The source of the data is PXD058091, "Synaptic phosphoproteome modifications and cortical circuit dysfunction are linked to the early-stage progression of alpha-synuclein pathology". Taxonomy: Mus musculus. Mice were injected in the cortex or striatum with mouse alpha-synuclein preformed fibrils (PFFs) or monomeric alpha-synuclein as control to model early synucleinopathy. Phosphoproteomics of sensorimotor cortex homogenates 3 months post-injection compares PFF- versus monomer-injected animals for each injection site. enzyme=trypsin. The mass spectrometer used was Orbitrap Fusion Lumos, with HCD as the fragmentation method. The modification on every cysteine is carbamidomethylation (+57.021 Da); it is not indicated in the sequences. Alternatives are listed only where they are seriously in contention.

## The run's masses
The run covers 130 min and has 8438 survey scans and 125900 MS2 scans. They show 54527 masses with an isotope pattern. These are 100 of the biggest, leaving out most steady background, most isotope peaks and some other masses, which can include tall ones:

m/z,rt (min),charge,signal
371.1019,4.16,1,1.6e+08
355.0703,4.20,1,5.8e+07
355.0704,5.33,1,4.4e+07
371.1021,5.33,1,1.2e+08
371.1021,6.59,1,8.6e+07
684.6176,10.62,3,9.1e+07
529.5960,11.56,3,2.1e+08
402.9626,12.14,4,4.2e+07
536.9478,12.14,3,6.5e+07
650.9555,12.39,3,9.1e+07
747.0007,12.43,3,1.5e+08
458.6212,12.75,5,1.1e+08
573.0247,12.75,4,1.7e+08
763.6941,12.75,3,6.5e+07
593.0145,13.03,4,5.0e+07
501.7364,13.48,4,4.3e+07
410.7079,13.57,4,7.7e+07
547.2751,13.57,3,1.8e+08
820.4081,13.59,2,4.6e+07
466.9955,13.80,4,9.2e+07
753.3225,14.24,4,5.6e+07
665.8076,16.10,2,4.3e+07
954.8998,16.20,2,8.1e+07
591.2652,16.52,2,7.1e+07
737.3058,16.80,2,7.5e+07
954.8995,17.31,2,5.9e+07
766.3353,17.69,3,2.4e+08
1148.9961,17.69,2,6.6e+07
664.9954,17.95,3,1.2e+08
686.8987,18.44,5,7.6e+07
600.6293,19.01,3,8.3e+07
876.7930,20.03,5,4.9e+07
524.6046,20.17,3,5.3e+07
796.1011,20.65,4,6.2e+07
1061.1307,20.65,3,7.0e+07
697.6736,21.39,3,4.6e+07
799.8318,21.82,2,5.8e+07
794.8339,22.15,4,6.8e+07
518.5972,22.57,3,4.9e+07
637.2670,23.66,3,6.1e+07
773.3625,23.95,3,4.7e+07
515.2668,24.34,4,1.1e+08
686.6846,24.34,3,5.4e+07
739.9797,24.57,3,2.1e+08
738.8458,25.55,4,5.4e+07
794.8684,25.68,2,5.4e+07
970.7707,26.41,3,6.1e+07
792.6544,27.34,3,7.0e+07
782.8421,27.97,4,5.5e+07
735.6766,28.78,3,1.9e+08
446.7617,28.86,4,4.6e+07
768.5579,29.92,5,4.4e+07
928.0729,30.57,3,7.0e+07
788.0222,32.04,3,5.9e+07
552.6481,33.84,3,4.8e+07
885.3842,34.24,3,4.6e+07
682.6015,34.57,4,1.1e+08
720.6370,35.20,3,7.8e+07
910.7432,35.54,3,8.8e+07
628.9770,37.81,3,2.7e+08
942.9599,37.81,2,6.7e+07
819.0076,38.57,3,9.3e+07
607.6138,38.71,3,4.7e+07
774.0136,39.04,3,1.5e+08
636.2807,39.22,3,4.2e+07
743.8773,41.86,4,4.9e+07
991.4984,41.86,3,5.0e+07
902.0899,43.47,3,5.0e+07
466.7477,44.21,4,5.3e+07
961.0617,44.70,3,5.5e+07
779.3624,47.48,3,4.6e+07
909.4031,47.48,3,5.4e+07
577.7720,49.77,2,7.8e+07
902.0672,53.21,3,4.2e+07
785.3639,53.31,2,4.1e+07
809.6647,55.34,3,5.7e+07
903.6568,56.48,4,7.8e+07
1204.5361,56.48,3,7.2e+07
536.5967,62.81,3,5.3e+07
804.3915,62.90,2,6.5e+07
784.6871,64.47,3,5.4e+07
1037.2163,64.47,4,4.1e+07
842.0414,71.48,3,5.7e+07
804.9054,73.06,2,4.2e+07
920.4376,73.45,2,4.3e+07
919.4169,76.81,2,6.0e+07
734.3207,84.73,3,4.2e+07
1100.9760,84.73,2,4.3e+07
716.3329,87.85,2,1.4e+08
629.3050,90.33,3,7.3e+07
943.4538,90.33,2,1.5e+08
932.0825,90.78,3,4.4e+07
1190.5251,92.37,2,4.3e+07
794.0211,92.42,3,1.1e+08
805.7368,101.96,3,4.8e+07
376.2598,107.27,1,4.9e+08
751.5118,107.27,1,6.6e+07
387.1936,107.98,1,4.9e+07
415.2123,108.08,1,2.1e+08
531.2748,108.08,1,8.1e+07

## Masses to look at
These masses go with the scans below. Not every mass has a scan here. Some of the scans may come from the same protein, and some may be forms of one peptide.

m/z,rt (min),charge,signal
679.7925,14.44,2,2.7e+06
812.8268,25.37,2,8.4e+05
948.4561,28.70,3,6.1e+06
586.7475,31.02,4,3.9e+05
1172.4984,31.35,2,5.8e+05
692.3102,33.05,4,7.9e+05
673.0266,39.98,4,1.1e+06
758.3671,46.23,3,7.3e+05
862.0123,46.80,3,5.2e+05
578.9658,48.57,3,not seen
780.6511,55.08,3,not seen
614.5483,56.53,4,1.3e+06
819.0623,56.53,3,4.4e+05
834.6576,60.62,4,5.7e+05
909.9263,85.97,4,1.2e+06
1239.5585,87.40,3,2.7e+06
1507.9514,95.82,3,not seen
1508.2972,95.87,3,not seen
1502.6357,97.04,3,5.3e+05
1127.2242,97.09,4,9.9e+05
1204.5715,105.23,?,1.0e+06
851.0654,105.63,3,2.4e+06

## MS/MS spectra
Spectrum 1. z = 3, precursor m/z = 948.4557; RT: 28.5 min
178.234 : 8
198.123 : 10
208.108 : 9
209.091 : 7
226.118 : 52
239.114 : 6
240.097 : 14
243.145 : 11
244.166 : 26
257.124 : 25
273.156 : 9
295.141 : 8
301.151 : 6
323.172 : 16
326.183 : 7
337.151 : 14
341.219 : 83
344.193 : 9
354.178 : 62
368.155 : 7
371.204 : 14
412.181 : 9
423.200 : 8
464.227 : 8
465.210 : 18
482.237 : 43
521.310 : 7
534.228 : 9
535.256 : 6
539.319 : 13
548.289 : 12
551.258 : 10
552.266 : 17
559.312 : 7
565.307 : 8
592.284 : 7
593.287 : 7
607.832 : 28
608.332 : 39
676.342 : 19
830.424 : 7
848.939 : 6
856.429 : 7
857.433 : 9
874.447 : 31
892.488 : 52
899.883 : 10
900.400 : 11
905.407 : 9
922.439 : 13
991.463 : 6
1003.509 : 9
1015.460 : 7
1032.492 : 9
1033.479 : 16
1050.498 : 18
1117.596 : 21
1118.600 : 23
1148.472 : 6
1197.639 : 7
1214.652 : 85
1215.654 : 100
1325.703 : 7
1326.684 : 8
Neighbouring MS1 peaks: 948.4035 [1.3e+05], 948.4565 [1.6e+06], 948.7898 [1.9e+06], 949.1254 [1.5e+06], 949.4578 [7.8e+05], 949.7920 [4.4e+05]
Leading candidate: GSGVAQS[Phospho]PQQQPQQQPPQPQQPTPPK
Reliability: moderate, 70%
Alternatives: GS[Phospho]GVAQSPQQQPQQQPPQPQQPTPPK (very low, 15%)
Source protein: Phosphofurin acidic cluster sorting protein 1 (Pacs1, Q8K212)
Fragment assignments (best match): 198.123 [internal PQ-28], 226.118 [internal PQ], 244.166 [y2], 257.124 [internal QQ], 273.156 [a4], 301.151 [b4], 323.172 [internal QPP], 341.219 [y3], 354.178 [b5-18], 482.237 [b6-18], 521.310 [y5-18], 539.319 [y5], 607.832 [y11^2], 608.332 [y11^2 isotope], 676.342 [internal PQQQPP], 892.488 [y8], 922.439 [b10-98], 1050.498 [b11-98], 1117.596 [y10], 1118.600 [y10 isotope], 1148.472 [b11], 1197.639 [y11-17], 1214.652 [y11], 1215.654 [y11 isotope]

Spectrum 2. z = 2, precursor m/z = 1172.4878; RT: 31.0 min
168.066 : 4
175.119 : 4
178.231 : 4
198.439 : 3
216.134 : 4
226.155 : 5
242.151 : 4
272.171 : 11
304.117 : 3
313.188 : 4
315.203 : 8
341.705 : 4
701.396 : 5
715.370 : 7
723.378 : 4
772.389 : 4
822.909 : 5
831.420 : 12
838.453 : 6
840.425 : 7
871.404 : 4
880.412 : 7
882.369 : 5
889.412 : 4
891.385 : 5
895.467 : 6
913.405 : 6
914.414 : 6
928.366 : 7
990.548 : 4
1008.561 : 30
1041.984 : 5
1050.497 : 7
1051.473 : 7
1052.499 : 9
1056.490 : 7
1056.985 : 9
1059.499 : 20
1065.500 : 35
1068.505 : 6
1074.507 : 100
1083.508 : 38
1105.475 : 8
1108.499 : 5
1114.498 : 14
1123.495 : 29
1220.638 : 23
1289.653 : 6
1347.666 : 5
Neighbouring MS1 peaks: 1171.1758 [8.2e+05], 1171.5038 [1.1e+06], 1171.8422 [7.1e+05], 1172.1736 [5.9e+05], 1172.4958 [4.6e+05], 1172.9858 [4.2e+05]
Leading candidate: T[Phospho]NSSDSERS[Phospho]PDLGHSTQIPR
Reliability: low, 45%
Alternatives: TNSS[Phospho]DSERS[Phospho]PDLGHSTQIPR (very low, 25%); TNS[Phospho]SDSERS[Phospho]PDLGHSTQIPR (very low, 25%)
Source protein: Phosphofurin acidic cluster sorting protein 1 (Pacs1, Q8K212)
Fragment assignments (best match): 175.119 [y1], 272.171 [y2], 701.396 [y6], 723.378 [y13-98^2], 831.420 [y15-98^2], 838.453 [y7], 871.404 [y15-18^2], 880.412 [y15^2], 895.467 [y8], 990.548 [y9-18], 1008.561 [y9], 1123.495 [precursor-98^2], 1220.638 [y11], 1289.653 [y12-98]

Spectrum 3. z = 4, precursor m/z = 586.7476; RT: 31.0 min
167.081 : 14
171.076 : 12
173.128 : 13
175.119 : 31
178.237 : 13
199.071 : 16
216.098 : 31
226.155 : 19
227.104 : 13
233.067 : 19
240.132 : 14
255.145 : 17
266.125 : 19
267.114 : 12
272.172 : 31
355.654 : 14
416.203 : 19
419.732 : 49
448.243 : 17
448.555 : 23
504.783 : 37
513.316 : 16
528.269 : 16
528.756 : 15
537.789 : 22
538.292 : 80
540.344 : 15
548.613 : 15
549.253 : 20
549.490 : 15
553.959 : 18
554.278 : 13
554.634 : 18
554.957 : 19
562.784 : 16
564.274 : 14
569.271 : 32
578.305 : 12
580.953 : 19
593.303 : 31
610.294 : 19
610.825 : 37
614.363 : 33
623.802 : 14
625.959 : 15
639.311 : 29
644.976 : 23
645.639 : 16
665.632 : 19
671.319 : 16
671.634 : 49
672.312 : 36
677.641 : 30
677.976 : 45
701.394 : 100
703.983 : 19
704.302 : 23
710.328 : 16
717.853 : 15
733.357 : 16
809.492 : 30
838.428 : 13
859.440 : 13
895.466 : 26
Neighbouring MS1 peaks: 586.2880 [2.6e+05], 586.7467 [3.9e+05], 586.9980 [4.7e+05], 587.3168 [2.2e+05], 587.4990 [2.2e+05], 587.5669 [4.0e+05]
Leading candidate: TNSS[Phospho]DSERS[Phospho]PDLGHSTQIPR
Reliability: very low, 25%
Alternatives: TNS[Phospho]SDSERS[Phospho]PDLGHSTQIPR (very low, 25%); TNSSDS[Phospho]ERS[Phospho]PDLGHSTQIPR (very low, 20%); TNS[Phospho]S[Phospho]DSERSPDLGHSTQIPR (very low, 10%)
Source protein: Phosphofurin acidic cluster sorting protein 1 (Pacs1, Q8K212), if the peptide is right
Fragment assignments (best match): 175.119 [y1], 199.071 [b2-17], 216.098 [b2], 255.145 [y2-17], 272.172 [y2], 419.732 [y7^2], 448.243 [y8^2], 504.783 [y9^2], 513.316 [y4], 610.825 [y11^2], 614.363 [y5], 701.394 [y6]

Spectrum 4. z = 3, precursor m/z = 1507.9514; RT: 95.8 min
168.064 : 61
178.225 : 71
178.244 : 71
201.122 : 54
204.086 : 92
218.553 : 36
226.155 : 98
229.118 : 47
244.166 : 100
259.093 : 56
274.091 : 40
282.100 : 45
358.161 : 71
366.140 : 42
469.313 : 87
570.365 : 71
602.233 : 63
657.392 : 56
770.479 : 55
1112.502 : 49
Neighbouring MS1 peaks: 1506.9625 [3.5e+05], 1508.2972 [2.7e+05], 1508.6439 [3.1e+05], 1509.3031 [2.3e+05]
Leading candidate: unknown

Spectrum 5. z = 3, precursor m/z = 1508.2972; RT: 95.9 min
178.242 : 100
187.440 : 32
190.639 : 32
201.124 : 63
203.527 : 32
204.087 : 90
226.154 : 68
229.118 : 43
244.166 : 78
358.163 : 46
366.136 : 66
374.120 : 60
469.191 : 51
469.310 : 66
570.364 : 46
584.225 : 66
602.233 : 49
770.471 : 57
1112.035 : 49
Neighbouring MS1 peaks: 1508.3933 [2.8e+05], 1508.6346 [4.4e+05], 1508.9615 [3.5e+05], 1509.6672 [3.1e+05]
Leading candidate: no reliable match

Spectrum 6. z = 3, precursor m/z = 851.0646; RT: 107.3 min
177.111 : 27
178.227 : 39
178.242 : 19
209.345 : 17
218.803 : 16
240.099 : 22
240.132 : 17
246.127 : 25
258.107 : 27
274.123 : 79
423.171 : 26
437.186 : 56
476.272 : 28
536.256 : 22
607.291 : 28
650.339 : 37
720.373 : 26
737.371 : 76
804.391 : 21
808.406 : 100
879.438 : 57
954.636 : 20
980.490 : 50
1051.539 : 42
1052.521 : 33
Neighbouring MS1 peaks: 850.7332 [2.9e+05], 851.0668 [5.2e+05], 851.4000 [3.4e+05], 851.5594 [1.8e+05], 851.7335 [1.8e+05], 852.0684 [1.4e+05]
Leading candidate: not identified
A peptide near this m/z would explain some peaks: LCYVALDFEQEMATAASSSSLEK [z=3] - 274.123 [b2], 437.186 [b3], 476.272 [y4], 536.256 [b4], 607.291 [b5], 650.339 [y6], 720.373 [b6], 737.371 [y7], 808.406 [y8], 879.438 [y9], 980.490 [y10]

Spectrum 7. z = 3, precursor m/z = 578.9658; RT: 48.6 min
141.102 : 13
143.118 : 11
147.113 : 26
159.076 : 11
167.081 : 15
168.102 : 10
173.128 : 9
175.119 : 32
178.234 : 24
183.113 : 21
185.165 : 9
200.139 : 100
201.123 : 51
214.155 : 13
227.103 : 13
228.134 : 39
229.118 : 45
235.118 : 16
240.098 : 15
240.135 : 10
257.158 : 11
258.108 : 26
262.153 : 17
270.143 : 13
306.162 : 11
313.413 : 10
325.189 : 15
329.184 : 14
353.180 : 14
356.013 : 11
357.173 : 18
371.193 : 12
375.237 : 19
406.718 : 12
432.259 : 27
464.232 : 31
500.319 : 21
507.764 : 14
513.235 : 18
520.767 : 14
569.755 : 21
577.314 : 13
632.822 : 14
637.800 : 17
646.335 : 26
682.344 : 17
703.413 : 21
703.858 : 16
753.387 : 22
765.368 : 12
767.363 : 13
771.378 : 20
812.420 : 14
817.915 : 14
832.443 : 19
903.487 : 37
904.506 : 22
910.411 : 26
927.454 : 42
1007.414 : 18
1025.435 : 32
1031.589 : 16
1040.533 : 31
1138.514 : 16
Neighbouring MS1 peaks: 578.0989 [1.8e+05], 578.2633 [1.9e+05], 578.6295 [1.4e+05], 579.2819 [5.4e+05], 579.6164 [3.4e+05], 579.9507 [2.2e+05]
Leading candidate: no confident match

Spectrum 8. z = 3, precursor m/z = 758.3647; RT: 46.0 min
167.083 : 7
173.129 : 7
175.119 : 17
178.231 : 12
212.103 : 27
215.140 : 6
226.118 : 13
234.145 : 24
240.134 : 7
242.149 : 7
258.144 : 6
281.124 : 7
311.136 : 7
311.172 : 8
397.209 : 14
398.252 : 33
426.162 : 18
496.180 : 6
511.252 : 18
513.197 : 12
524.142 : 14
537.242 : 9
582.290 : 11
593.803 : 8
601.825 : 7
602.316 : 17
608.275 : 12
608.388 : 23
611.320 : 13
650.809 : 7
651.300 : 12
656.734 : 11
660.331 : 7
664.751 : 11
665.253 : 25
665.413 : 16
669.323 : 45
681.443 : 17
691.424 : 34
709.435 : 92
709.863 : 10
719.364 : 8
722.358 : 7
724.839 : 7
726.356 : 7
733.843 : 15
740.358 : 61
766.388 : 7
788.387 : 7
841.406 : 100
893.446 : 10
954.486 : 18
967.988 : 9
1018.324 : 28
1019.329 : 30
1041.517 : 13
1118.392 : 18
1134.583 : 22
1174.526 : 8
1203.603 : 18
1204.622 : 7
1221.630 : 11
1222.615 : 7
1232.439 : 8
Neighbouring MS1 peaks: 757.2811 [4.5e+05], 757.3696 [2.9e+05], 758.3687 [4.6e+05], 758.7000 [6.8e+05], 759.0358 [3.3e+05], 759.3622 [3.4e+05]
Leading candidate: LQRPLTPGS[Phospho]SDSLTASANYSK
Reliability: low, 55%
Alternatives: LQRPLTPGSS[Phospho]DSLTASANYSK (low, 40%)
Source protein: Isoform 3 of Triple functional domain protein (Trio, Q0KL02-3) (or a close relative)
Fragment assignments (best match): 215.140 [internal LT], 234.145 [y2], 242.149 [b2], 397.209 [y3], 398.252 [b3], 511.252 [y4], 524.142 [internal PGS[Phospho]SD], 582.290 [y5], 608.275 [b11-17^2], 608.388 [b5], 611.320 [b12-98^2], 669.323 [y6], 681.443 [a6], 691.424 [b6-18], 709.435 [b6], 733.843 [y15-98^2], 740.358 [y7], 841.406 [y8], 954.486 [y9], 1041.517 [y10], 1134.583 [b11-98], 1221.630 [b12-98]

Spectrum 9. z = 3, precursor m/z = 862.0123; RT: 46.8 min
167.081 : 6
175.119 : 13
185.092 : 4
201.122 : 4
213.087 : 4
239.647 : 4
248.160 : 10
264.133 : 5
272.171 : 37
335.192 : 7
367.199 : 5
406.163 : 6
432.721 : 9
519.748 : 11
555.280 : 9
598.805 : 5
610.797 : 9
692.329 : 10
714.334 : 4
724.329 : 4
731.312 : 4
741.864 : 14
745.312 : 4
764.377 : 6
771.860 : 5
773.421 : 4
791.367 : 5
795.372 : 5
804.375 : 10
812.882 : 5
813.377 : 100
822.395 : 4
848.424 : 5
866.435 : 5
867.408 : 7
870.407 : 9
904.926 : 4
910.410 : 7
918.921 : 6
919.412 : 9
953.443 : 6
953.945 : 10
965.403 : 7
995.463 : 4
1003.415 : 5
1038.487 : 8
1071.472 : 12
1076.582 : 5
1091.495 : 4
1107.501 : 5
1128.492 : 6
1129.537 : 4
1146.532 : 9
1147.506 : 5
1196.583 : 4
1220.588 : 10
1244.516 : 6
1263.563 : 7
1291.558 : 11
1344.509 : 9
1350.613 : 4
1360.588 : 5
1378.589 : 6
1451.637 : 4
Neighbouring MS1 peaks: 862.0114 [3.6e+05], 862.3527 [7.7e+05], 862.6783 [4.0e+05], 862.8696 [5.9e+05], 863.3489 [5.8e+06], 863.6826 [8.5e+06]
Leading candidate: LSTT[Phospho]PS[Phospho]PTNS[Phospho]LHEDGVDDFRR
Reliability: very low, 25%
Alternatives: LST[Phospho]T[Phospho]PSPTNS[Phospho]LHEDGVDDFRR (very low, 5%); LST[Phospho]TPS[Phospho]PTNS[Phospho]LHEDGVDDFRR (very low, 5%)
Source protein: TOX high mobility group box family member 4 (Tox4, Q8BU11), if the peptide is right
Fragment assignments (best match): 175.119 [y1], 201.122 [b2], 239.647 [y3^2], 432.721 [y7^2], 714.334 [y12-98^2], 870.407 [y15-98^2], 919.412 [y15^2]

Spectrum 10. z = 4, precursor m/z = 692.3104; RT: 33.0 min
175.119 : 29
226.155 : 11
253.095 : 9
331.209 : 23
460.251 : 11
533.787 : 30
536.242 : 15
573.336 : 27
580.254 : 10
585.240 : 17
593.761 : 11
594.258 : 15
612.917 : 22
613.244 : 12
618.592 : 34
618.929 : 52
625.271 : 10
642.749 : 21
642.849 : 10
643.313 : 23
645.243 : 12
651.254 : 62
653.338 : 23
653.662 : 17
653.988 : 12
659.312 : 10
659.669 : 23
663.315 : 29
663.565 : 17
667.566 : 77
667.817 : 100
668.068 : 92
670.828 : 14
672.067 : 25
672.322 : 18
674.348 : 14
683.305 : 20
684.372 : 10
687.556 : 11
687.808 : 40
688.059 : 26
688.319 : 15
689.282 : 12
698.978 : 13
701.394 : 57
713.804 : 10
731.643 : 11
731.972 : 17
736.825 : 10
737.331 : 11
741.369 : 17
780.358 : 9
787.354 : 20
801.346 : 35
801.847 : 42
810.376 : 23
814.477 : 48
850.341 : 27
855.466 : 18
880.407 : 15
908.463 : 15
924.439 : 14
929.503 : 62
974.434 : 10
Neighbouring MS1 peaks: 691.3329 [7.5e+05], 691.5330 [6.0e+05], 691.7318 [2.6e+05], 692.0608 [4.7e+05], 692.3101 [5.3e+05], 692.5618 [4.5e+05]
Leading candidate: RT[Phospho]GESARSEDDAASGEHDIQIEGVR with an M+1 precursor
Reliability: low, 40%
Alternatives: RTGESARS[Phospho]EDDAASGEHDIQIEGVR with an M+1 precursor (very low, 25%); RTGES[Phospho]ARSEDDAASGEHDIQIEGVR with an M+1 precursor (very low, 25%)
Source protein: Synaptic vesicle 2-related protein (Svop, Q8BFT9)
Fragment assignments (best match): 175.119 [y1], 253.095 [internal HD], 331.209 [y3], 460.251 [y4], 533.787 [y9^2], 536.242 [b10-98^2], 573.336 [y5], 585.240 [b10^2], 593.761 [b11-98^2], 594.258 [b11-98^2 isotope], 612.917 [b17^3], 642.749 [b11^2], 651.254 [b18^3], 667.566 [precursor-98^4], 667.817 [precursor-98^4 isotope], 668.068 [precursor-98^4 2nd isotope], 684.372 [y6-17], 687.556 [precursor-18^4], 687.808 [precursor-17^4], 688.059 [precursor-17^4 isotope], 701.394 [y6], 731.643 [b20^3], 731.972 [b20^3 isotope], 736.825 [b15-98^2], 737.331 [b15-98^2 isotope], 741.369 [y14^2], 801.346 [b16-98^2], 801.847 [b16-98^2 isotope], 814.477 [y7], 850.341 [b16^2], 929.503 [y8]

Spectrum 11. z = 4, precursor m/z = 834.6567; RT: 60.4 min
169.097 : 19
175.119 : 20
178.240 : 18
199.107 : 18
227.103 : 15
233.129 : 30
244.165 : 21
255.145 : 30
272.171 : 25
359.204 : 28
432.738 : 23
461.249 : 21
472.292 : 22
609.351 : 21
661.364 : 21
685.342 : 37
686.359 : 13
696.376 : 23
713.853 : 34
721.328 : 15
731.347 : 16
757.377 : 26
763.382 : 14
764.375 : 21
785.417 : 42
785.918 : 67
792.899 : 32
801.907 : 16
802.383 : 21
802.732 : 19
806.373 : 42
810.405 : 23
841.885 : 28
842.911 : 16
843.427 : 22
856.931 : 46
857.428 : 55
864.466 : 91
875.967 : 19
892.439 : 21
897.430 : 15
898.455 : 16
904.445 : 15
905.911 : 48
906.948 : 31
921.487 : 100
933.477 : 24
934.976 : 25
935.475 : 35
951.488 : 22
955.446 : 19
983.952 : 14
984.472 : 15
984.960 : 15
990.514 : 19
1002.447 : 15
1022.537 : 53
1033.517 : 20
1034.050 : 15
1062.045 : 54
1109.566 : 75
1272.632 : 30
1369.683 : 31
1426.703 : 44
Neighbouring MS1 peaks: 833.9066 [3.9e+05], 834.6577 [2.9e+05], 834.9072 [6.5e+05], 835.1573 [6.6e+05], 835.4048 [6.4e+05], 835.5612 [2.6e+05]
Leading candidate: KFS[Phospho]LQERPAGSCLGAQVGPYSTGPASHISPR
Reliability: low, 55%
Alternatives: KFSLQERPAGS[Phospho]CLGAQVGPYSTGPASHISPR (low, 40%)
Source protein: Calcium/calmodulin-dependent protein kinase kinase 1 (Camkk1, Q8VBY2)
Fragment assignments (best match): 169.097 [internal PA], 175.119 [y1], 255.145 [y2-17], 272.171 [y2], 359.204 [y3], 432.738 [y8^2], 461.249 [y9^2], 472.292 [y4], 609.351 [y5], 685.342 [y13^2], 696.376 [y6], 713.853 [y14^2], 721.328 [b12^2], 757.377 [y23^3], 763.382 [y15^2], 792.899 [b15-98^2], 806.373 [b14^2], 841.885 [b15^2], 856.931 [b16-98^2], 857.428 [b16-98^2 isotope], 864.466 [y8], 904.445 [y9-17], 905.911 [b16^2], 921.487 [y9], 934.976 [b18-98^2], 935.475 [b18-98^2 isotope], 955.446 [b17^2], 983.952 [b18^2], 1022.537 [y10], 1109.566 [y11], 1272.632 [y12], 1369.683 [y13], 1426.703 [y14]

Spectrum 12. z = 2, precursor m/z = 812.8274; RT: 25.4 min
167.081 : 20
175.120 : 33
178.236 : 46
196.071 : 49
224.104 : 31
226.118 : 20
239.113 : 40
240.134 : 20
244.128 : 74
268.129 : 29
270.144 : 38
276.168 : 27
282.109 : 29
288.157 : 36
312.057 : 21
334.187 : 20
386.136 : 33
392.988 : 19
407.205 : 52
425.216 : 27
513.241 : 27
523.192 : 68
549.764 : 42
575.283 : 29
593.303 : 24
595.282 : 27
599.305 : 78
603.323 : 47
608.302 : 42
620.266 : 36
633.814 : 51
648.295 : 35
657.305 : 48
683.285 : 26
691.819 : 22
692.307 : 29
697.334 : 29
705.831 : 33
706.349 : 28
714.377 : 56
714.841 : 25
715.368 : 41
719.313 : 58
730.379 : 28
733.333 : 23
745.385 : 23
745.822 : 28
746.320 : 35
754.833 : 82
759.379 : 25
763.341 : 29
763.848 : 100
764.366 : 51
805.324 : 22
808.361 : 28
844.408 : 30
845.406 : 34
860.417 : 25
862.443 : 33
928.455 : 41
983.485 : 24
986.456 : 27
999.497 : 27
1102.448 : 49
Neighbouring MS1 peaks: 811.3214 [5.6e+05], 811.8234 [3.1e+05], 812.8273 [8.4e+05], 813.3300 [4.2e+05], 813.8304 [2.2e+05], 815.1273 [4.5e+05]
Leading candidate: GSSPTHS[Phospho]ATPVHTS[Phospho]V
Reliability: very low, 20%
Alternatives: GSS[Phospho]PTHSATPVHTS[Phospho]V (very low, 15%); GSSPTHSAT[Phospho]PVHTS[Phospho]V (very low, 15%); GSSPT[Phospho]HSATPVHTS[Phospho]V (very low, 10%)
Source protein: Phosphatidylinositol-3-phosphate phosphatase MTMR1 (Mtmr1, Q9Z2C4), if the peptide is right
Fragment assignments (best match): 270.144 [internal ATP], 288.157 [y3-98], 334.187 [internal PVH], 386.136 [y3], 425.216 [y4-98], 523.192 [y4], 620.266 [b12^2], 648.295 [y12-98^2], 691.819 [y13-98^2], 719.313 [y6], 763.848 [precursor-98^2], 808.361 [b9-98], 1102.448 [b11]

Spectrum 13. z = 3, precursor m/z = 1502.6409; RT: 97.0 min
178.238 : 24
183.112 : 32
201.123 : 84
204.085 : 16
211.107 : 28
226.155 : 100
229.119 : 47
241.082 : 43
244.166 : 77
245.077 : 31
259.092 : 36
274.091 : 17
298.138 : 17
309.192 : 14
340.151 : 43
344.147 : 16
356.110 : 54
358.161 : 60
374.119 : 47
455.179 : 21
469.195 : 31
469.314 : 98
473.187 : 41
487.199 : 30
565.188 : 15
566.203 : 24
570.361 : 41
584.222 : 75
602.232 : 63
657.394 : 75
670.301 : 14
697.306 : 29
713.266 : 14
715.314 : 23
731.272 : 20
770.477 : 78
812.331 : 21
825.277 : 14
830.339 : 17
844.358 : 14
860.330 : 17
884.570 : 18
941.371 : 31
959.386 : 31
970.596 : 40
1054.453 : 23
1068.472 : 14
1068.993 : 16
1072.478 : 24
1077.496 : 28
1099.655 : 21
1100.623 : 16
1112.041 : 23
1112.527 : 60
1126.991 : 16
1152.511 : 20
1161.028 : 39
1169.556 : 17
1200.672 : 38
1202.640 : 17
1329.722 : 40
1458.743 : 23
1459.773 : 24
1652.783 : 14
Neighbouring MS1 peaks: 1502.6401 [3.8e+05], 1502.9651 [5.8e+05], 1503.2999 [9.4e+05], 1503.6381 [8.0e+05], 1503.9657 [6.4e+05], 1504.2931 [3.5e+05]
Leading candidate: EVEEDLDELYDSLEMYNPS[Phospho]DS[Phospho]GPEMEETESILSTPKPK
Reliability: low, 60%
Alternatives: EVEEDLDELYDS[Phospho]LEMYNPS[Phospho]DSGPEMEETESILSTPKPK (very low, 5%)
Source protein: Phosphofurin acidic cluster sorting protein 1 (Pacs1, Q8K212), if the peptide is right
Fragment assignments (best match): 201.123 [a2], 211.107 [b2-18], 226.155 [y2-18], 229.119 [b2], 241.082 [internal EE-18], 244.166 [y2], 245.077 [internal ED], 259.092 [internal EE], 340.151 [b3-18], 344.147 [internal DLD], 356.110 [internal EED-18], 358.161 [b3], 374.119 [internal EED], 469.195 [b4-18], 469.314 [y4], 473.187 [internal VEED], 487.199 [b4], 570.361 [y5], 584.222 [b5-18], 602.232 [b5], 657.394 [y6], 697.306 [b6-18], 715.314 [b6], 770.477 [y7], 812.331 [b7-18], 830.339 [b7], 941.371 [b8-18], 959.386 [b8], 970.596 [y9], 1054.453 [b9-18], 1072.478 [b9], 1161.028 [y21-98^2], 1200.672 [y11], 1329.722 [y12]

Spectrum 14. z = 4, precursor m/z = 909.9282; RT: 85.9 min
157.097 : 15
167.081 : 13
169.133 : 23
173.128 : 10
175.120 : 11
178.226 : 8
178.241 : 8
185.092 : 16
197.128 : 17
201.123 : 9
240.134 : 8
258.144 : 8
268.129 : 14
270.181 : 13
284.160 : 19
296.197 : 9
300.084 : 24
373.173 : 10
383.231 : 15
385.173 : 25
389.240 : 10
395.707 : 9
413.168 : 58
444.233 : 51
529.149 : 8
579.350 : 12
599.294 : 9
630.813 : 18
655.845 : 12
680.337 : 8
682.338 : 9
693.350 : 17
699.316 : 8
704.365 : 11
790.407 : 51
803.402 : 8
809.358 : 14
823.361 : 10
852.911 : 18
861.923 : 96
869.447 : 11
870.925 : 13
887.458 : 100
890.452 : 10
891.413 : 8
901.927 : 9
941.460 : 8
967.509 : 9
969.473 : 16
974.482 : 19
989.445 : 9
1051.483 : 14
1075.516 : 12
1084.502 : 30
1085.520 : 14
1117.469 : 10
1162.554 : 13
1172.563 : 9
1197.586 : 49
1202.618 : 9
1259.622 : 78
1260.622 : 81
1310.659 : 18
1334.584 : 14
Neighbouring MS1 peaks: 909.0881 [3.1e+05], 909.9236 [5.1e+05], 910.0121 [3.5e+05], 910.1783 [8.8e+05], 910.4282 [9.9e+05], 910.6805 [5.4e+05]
Leading candidate: VGLVEDS[Phospho]PSTAGDGDDSPVVSLTVPSTSPPSSSGLSR
Reliability: low, 50%
Alternatives: VGLVEDSPSTAGDGDDS[Phospho]PVVSLTVPSTSPPSSSGLSR (very low, 20%); VGLVEDSPS[Phospho]TAGDGDDSPVVSLTVPSTSPPSSSGLSR (very low, 5%); VGLVEDSPSTAGDGDDSPVVS[Phospho]LTVPSTSPPSSSGLSR (very low, 5%)
Source protein: Phosphofurin acidic cluster sorting protein 1 (Pacs1, Q8K212)
Fragment assignments (best match): 157.097 [b2], 175.120 [y1], 240.134 [internal SGL-18], 258.144 [internal SGL], 270.181 [b3], 284.160 [internal SPV], 296.197 [internal PVV], 373.173 [internal PSTS], 383.231 [internal SPVV], 395.707 [y8^2], 444.233 [y9^2], 682.338 [b7-98], 693.350 [y7], 790.407 [y8], 869.447 [y9-18], 887.458 [y9], 974.482 [y10], 1259.622 [y13], 1260.622 [y13 isotope]

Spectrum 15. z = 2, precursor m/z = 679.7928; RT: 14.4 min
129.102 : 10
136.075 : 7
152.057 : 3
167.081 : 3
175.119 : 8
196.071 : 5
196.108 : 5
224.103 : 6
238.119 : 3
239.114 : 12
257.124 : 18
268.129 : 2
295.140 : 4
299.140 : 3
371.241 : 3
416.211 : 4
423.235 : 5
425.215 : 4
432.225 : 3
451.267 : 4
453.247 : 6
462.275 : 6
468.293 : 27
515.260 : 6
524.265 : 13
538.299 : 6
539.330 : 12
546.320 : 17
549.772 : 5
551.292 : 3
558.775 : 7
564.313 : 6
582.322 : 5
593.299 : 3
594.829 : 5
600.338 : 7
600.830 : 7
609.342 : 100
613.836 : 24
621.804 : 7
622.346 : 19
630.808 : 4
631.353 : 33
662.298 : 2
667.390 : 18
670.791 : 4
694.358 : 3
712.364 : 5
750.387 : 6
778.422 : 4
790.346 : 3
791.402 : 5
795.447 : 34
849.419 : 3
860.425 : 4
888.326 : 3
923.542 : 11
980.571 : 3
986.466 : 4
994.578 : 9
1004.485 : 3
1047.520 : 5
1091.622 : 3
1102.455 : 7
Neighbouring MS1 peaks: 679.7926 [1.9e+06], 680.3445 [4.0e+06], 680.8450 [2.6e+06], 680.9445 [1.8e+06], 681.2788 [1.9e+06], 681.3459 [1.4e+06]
Leading candidate: GSS[Phospho]PTHSATPVHT
Reliability: moderate, 75%
Source protein: Phosphatidylinositol-3-phosphate phosphatase MTMR1 (Mtmr1, Q9Z2C4), if the peptide is right
Fragment assignments: 239.114 [y2-18], 257.124 [y2], 416.211 [y8-18^2], 425.215 [y8^2], 453.247 [y4], 515.260 [y10-18^2], 524.265 [y10^2], 558.775 [y11-98^2], 630.808 [precursor-98^2], 670.791 [precursor-18^2], 694.358 [y7-18], 712.364 [y7], 849.419 [y8], 888.326 [b9-18], 1004.485 [b11-98], 1047.520 [y10], 1102.455 [b11]

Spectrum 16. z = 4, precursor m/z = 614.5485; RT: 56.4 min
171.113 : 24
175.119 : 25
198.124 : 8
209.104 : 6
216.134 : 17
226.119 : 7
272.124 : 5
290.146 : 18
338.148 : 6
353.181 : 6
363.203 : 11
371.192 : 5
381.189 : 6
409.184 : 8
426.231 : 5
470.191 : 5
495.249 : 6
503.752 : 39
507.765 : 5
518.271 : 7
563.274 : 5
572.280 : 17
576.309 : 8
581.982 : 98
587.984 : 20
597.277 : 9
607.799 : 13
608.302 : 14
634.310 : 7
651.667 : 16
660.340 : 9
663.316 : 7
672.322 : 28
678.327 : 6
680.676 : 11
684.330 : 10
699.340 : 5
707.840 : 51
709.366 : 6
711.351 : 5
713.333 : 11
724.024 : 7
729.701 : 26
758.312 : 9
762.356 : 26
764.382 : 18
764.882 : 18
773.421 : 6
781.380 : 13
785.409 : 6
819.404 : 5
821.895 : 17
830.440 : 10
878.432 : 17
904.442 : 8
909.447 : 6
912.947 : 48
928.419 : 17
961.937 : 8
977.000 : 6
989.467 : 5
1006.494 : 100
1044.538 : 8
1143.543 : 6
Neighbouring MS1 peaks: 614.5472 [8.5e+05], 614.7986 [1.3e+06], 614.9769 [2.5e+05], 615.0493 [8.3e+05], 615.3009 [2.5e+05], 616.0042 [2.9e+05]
Leading candidate: AVFSKS[Phospho]LDIAEAHPQFSKEDR
Reliability: high, 95%
Source protein: BR serine/threonine kinase 2 (Brsk2, G3UWV4)
Fragment assignments: 171.113 [b2], 175.119 [y1], 198.124 [internal PQ-28], 209.104 [internal AH], 216.134 [internal SK], 226.119 [internal PQ], 272.124 [internal AEA], 290.146 [y2], 338.148 [internal EAH], 363.203 [internal FSK], 409.184 [internal KS[Phospho]L], 503.752 [y8^2], 563.274 [y9-18^2], 572.280 [y9^2], 607.799 [y10^2], 608.302 [y10^2 isotope], 634.310 [y5], 663.316 [y11-18^2], 672.322 [y11^2], 684.330 [y17^3], 707.840 [y12^2], 713.333 [y18^3], 762.356 [y19^3], 764.382 [y13^2], 764.882 [y13^2 isotope], 781.380 [y6], 821.895 [y14^2], 830.440 [b8-98], 878.432 [y15^2], 909.447 [y7], 912.947 [y16-98^2], 928.419 [b8], 961.937 [y16^2], 977.000 [y17-98^2], 989.467 [y8-17], 1006.494 [y8], 1143.543 [y9]

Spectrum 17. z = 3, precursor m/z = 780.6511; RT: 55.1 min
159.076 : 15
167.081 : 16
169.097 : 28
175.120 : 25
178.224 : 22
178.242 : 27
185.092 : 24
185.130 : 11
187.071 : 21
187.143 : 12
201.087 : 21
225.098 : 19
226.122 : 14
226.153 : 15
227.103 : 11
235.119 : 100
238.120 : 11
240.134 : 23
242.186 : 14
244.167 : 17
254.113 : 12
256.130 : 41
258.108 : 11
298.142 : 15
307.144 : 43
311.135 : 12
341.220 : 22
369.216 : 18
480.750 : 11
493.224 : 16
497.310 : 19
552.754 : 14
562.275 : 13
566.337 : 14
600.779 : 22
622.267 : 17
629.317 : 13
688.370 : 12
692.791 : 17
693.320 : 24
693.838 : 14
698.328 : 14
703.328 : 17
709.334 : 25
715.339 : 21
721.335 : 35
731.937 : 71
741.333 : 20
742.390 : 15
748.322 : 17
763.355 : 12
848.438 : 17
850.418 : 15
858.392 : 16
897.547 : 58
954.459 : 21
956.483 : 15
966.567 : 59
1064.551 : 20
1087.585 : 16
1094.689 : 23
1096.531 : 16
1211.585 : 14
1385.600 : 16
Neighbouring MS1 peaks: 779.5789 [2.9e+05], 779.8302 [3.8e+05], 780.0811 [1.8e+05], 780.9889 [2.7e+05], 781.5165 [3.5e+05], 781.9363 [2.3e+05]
Leading candidate: HPS[Phospho]IETLDS[Phospho]PTGSHVEWCK
Reliability: low, 55%
Alternatives: HPSIET[Phospho]LDS[Phospho]PTGSHVEWCK (very low, 20%); HPS[Phospho]IET[Phospho]LDSPTGSHVEWCK (very low, 15%)
Source protein: Phosphatidylinositol-3-phosphate phosphatase MTMR1 (Mtmr1, Q9Z2C4)
Fragment assignments (best match): 235.119 [b2], 238.120 [internal PTG-18], 256.130 [internal PTG], 258.108 [b4^2], 307.144 [y2], 493.224 [y3], 600.779 [y10^2], 622.267 [y4], 692.791 [b13-98^2], 703.328 [y5-18], 721.335 [y5]

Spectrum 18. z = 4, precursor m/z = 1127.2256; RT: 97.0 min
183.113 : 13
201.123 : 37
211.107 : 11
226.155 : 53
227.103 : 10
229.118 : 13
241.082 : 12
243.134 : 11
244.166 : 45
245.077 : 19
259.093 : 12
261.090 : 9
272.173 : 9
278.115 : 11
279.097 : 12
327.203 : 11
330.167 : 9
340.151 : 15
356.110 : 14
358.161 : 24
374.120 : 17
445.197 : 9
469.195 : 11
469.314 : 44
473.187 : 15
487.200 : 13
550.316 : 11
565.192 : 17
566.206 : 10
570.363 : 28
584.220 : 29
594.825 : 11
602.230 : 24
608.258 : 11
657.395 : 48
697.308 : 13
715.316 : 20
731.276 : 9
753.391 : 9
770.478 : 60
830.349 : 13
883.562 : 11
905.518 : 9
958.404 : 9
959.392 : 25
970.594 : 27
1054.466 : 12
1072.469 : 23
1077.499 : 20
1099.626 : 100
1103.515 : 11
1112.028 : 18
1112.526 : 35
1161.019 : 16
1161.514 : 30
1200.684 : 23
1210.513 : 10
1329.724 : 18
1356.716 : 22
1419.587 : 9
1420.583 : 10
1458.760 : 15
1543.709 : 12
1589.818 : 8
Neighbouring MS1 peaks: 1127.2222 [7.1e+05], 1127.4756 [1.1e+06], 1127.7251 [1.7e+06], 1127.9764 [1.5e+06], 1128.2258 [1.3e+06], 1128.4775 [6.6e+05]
Leading candidate: EVEEDLDELYDSLEMYNPS[Phospho]DS[Phospho]GPEMEETESILSTPKPK
Reliability: moderate, 80%
Source protein: Phosphofurin acidic cluster sorting protein 1 (Pacs1, Q8K212), if the peptide is right
Fragment assignments: 201.123 [a2], 211.107 [b2-18], 226.155 [y2-18], 227.103 [internal PE], 229.118 [b2], 241.082 [internal EE-18], 243.134 [internal EL], 244.166 [y2], 245.077 [internal ED], 259.093 [internal EE], 261.090 [internal EM], 278.115 [internal YN], 279.097 [internal YD], 327.203 [internal TPK], 330.167 [a3], 340.151 [b3-18], 356.110 [internal EED-18], 358.161 [b3], 374.120 [internal EED], 469.195 [b4-18], 469.314 [y4], 473.187 [internal VEED], 487.200 [b4], 550.316 [y10^2], 570.363 [y5], 584.220 [b5-18], 602.230 [b5], 657.395 [y6], 697.308 [b6-18], 715.316 [b6], 770.478 [y7], 830.349 [b7], 883.562 [y8], 959.392 [b8], 970.594 [y9], 1054.466 [b9-18], 1072.469 [b9], 1099.626 [y10], 1161.019 [y21-98^2], 1161.514 [y21-98^2 isotope], 1200.684 [y11], 1329.724 [y12], 1419.587 [b12-18], 1420.583 [b12-18 isotope], 1458.760 [y13], 1589.818 [y14]

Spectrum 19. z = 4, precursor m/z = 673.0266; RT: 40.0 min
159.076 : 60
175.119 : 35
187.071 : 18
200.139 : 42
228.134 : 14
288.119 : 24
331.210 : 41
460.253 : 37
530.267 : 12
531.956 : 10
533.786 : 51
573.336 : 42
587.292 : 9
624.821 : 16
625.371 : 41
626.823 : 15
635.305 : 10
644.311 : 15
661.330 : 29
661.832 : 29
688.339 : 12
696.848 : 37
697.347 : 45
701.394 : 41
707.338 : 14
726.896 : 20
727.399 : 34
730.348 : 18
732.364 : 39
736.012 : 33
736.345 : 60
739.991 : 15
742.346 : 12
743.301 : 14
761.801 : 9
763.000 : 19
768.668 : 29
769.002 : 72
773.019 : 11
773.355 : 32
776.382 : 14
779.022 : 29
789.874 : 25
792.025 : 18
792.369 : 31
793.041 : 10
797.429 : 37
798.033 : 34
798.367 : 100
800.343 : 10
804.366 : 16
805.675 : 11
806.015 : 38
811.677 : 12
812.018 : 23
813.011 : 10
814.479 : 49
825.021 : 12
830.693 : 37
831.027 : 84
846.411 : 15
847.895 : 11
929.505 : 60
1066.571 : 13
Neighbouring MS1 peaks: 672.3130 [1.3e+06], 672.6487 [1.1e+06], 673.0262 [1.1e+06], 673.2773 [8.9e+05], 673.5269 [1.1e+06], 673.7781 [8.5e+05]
Leading candidate: TGESARS[Phospho]EDDAAS[Phospho]GEHDIQIEGVR
Reliability: low, 50%
Alternatives: TGES[Phospho]ARSEDDAAS[Phospho]GEHDIQIEGVR (low, 45%)
Source protein: Synaptic vesicle 2-related protein (Svop, Q8BFT9)
Fragment assignments (best match): 159.076 [b2], 175.119 [y1], 288.119 [b3], 331.210 [y3], 460.253 [y4], 533.786 [y9^2], 573.336 [y5], 626.823 [y11^2], 661.330 [y12-98^2], 661.832 [y12-98^2 isotope], 696.848 [y13-98^2], 697.347 [y13-98^2 isotope], 701.394 [y6], 732.364 [y14-98^2], 789.874 [y15-98^2], 814.479 [y7], 929.505 [y8], 1066.571 [y9]

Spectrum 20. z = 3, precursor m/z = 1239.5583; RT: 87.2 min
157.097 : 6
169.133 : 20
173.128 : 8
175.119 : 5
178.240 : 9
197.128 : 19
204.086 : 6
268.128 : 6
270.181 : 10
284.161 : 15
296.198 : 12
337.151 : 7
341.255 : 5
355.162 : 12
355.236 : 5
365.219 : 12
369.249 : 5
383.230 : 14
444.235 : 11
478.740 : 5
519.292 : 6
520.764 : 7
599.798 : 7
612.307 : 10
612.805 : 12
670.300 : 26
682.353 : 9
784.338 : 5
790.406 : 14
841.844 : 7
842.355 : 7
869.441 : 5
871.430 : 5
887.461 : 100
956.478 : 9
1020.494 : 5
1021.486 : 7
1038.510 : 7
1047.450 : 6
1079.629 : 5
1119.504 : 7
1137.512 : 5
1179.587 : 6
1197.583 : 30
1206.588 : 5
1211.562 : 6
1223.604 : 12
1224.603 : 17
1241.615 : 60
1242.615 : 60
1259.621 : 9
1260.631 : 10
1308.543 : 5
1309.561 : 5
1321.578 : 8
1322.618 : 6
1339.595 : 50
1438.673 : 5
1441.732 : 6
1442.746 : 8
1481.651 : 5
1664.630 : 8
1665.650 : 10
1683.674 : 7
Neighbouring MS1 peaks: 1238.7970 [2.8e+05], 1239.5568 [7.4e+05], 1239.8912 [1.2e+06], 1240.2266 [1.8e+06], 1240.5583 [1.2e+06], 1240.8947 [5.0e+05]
Leading candidate: VGLVEDS[Phospho]PSTAGDGDDSPVVSLTVPSTS[Phospho]PPSSSGLSR
Reliability: moderate, 70%
Alternatives: VGLVEDSPS[Phospho]TAGDGDDSPVVSLTVPSTS[Phospho]PPSSSGLSR (very low, 5%)
Source protein: Phosphofurin acidic cluster sorting protein 1 (Pacs1, Q8K212), if the peptide is right
Fragment assignments (best match): 157.097 [b2], 169.133 [internal PV-28], 175.119 [y1], 197.128 [internal PV], 270.181 [b3], 284.161 [internal SPV], 296.198 [internal PVV], 341.255 [a4], 369.249 [b4], 383.230 [internal SPVV], 444.235 [y9^2], 478.740 [y10-98^2], 519.292 [y5], 670.300 [y13^2], 682.353 [b7-98], 790.406 [y8], 869.441 [y9-18], 887.461 [y9], 956.478 [y10-98], 1038.510 [b11-98], 1047.450 [b10-18], 1137.512 [y11-18], 1241.615 [y13-98], 1242.615 [y13-98 isotope], 1308.543 [b13], 1321.578 [y13-18], 1339.595 [y13], 1438.673 [y14], 1441.732 [y15-98], 1442.746 [y15-98 isotope], 1664.630 [b17-18]

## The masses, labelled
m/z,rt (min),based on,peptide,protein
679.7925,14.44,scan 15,GSS[Phospho]PTHSATPVHT (uncertain),"Mtmr1, if the peptide is right"
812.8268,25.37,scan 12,GSSPTHS[Phospho]ATPVHTS[Phospho]V (only a guess),"Mtmr1, if the peptide is right"
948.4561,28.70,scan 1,GSGVAQS[Phospho]PQQQPQQQPPQPQQPTPPK (site uncertain),Pacs1
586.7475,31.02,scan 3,TNSS[Phospho]DSERS[Phospho]PDLGHSTQIPR (only a guess),"Pacs1, if the peptide is right"
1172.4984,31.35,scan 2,T[Phospho]NSSDSERS[Phospho]PDLGHSTQIPR (site uncertain),Pacs1
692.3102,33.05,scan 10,RT[Phospho]GESARSEDDAASGEHDIQIEGVR with an M+1 precursor (site uncertain),Svop
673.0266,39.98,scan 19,TGESARS[Phospho]EDDAAS[Phospho]GEHDIQIEGVR (site uncertain),Svop
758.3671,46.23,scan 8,LQRPLTPGS[Phospho]SDSLTASANYSK (site uncertain),Trio (or a close relative)
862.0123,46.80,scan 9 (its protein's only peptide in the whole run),LSTT[Phospho]PS[Phospho]PTNS[Phospho]LHEDGVDDFRR (only a guess),"Tox4, if the peptide is right (rests on one peptide)"
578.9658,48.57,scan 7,unknown,-
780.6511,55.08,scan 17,HPS[Phospho]IETLDS[Phospho]PTGSHVEWCK (site uncertain),Mtmr1
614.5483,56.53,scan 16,AVFSKS[Phospho]LDIAEAHPQFSKEDR,Brsk2
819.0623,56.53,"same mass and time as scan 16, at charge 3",AVFSKS[Phospho]LDIAEAHPQFSKEDR,Brsk2
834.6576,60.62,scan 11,KFS[Phospho]LQERPAGSCLGAQVGPYSTGPASHISPR (site uncertain),Camkk1
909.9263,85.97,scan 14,VGLVEDS[Phospho]PSTAGDGDDSPVVSLTVPSTSPPSSSGLSR (site uncertain),Pacs1
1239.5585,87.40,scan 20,VGLVEDS[Phospho]PSTAGDGDDSPVVSLTVPSTS[Phospho]PPSSSGLSR (uncertain),"Pacs1, if the peptide is right"
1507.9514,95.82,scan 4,unknown,-
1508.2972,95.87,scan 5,unknown,-
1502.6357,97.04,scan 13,EVEEDLDELYDSLEMYNPS[Phospho]DS[Phospho]GPEMEETESILSTPKPK (uncertain),"Pacs1, if the peptide is right"
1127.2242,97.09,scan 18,EVEEDLDELYDSLEMYNPS[Phospho]DS[Phospho]GPEMEETESILSTPKPK (uncertain),"Pacs1, if the peptide is right"
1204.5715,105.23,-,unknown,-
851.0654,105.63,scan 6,unknown,-

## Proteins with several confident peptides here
- Scans 1, 2 and 14: 3 peptides of Phosphofurin acidic cluster sorting protein 1 (Pacs1, Q8K212). These scans cover residues 22-47, 524-543 and 752-788 of its 961 residues. Scans 3, 13, 18 and 20 may belong here too.
- Scans 10 and 19: 2 peptides of Synaptic vesicle 2-related protein (Svop, Q8BFT9). These scans cover residues 18-42 of its 548 residues.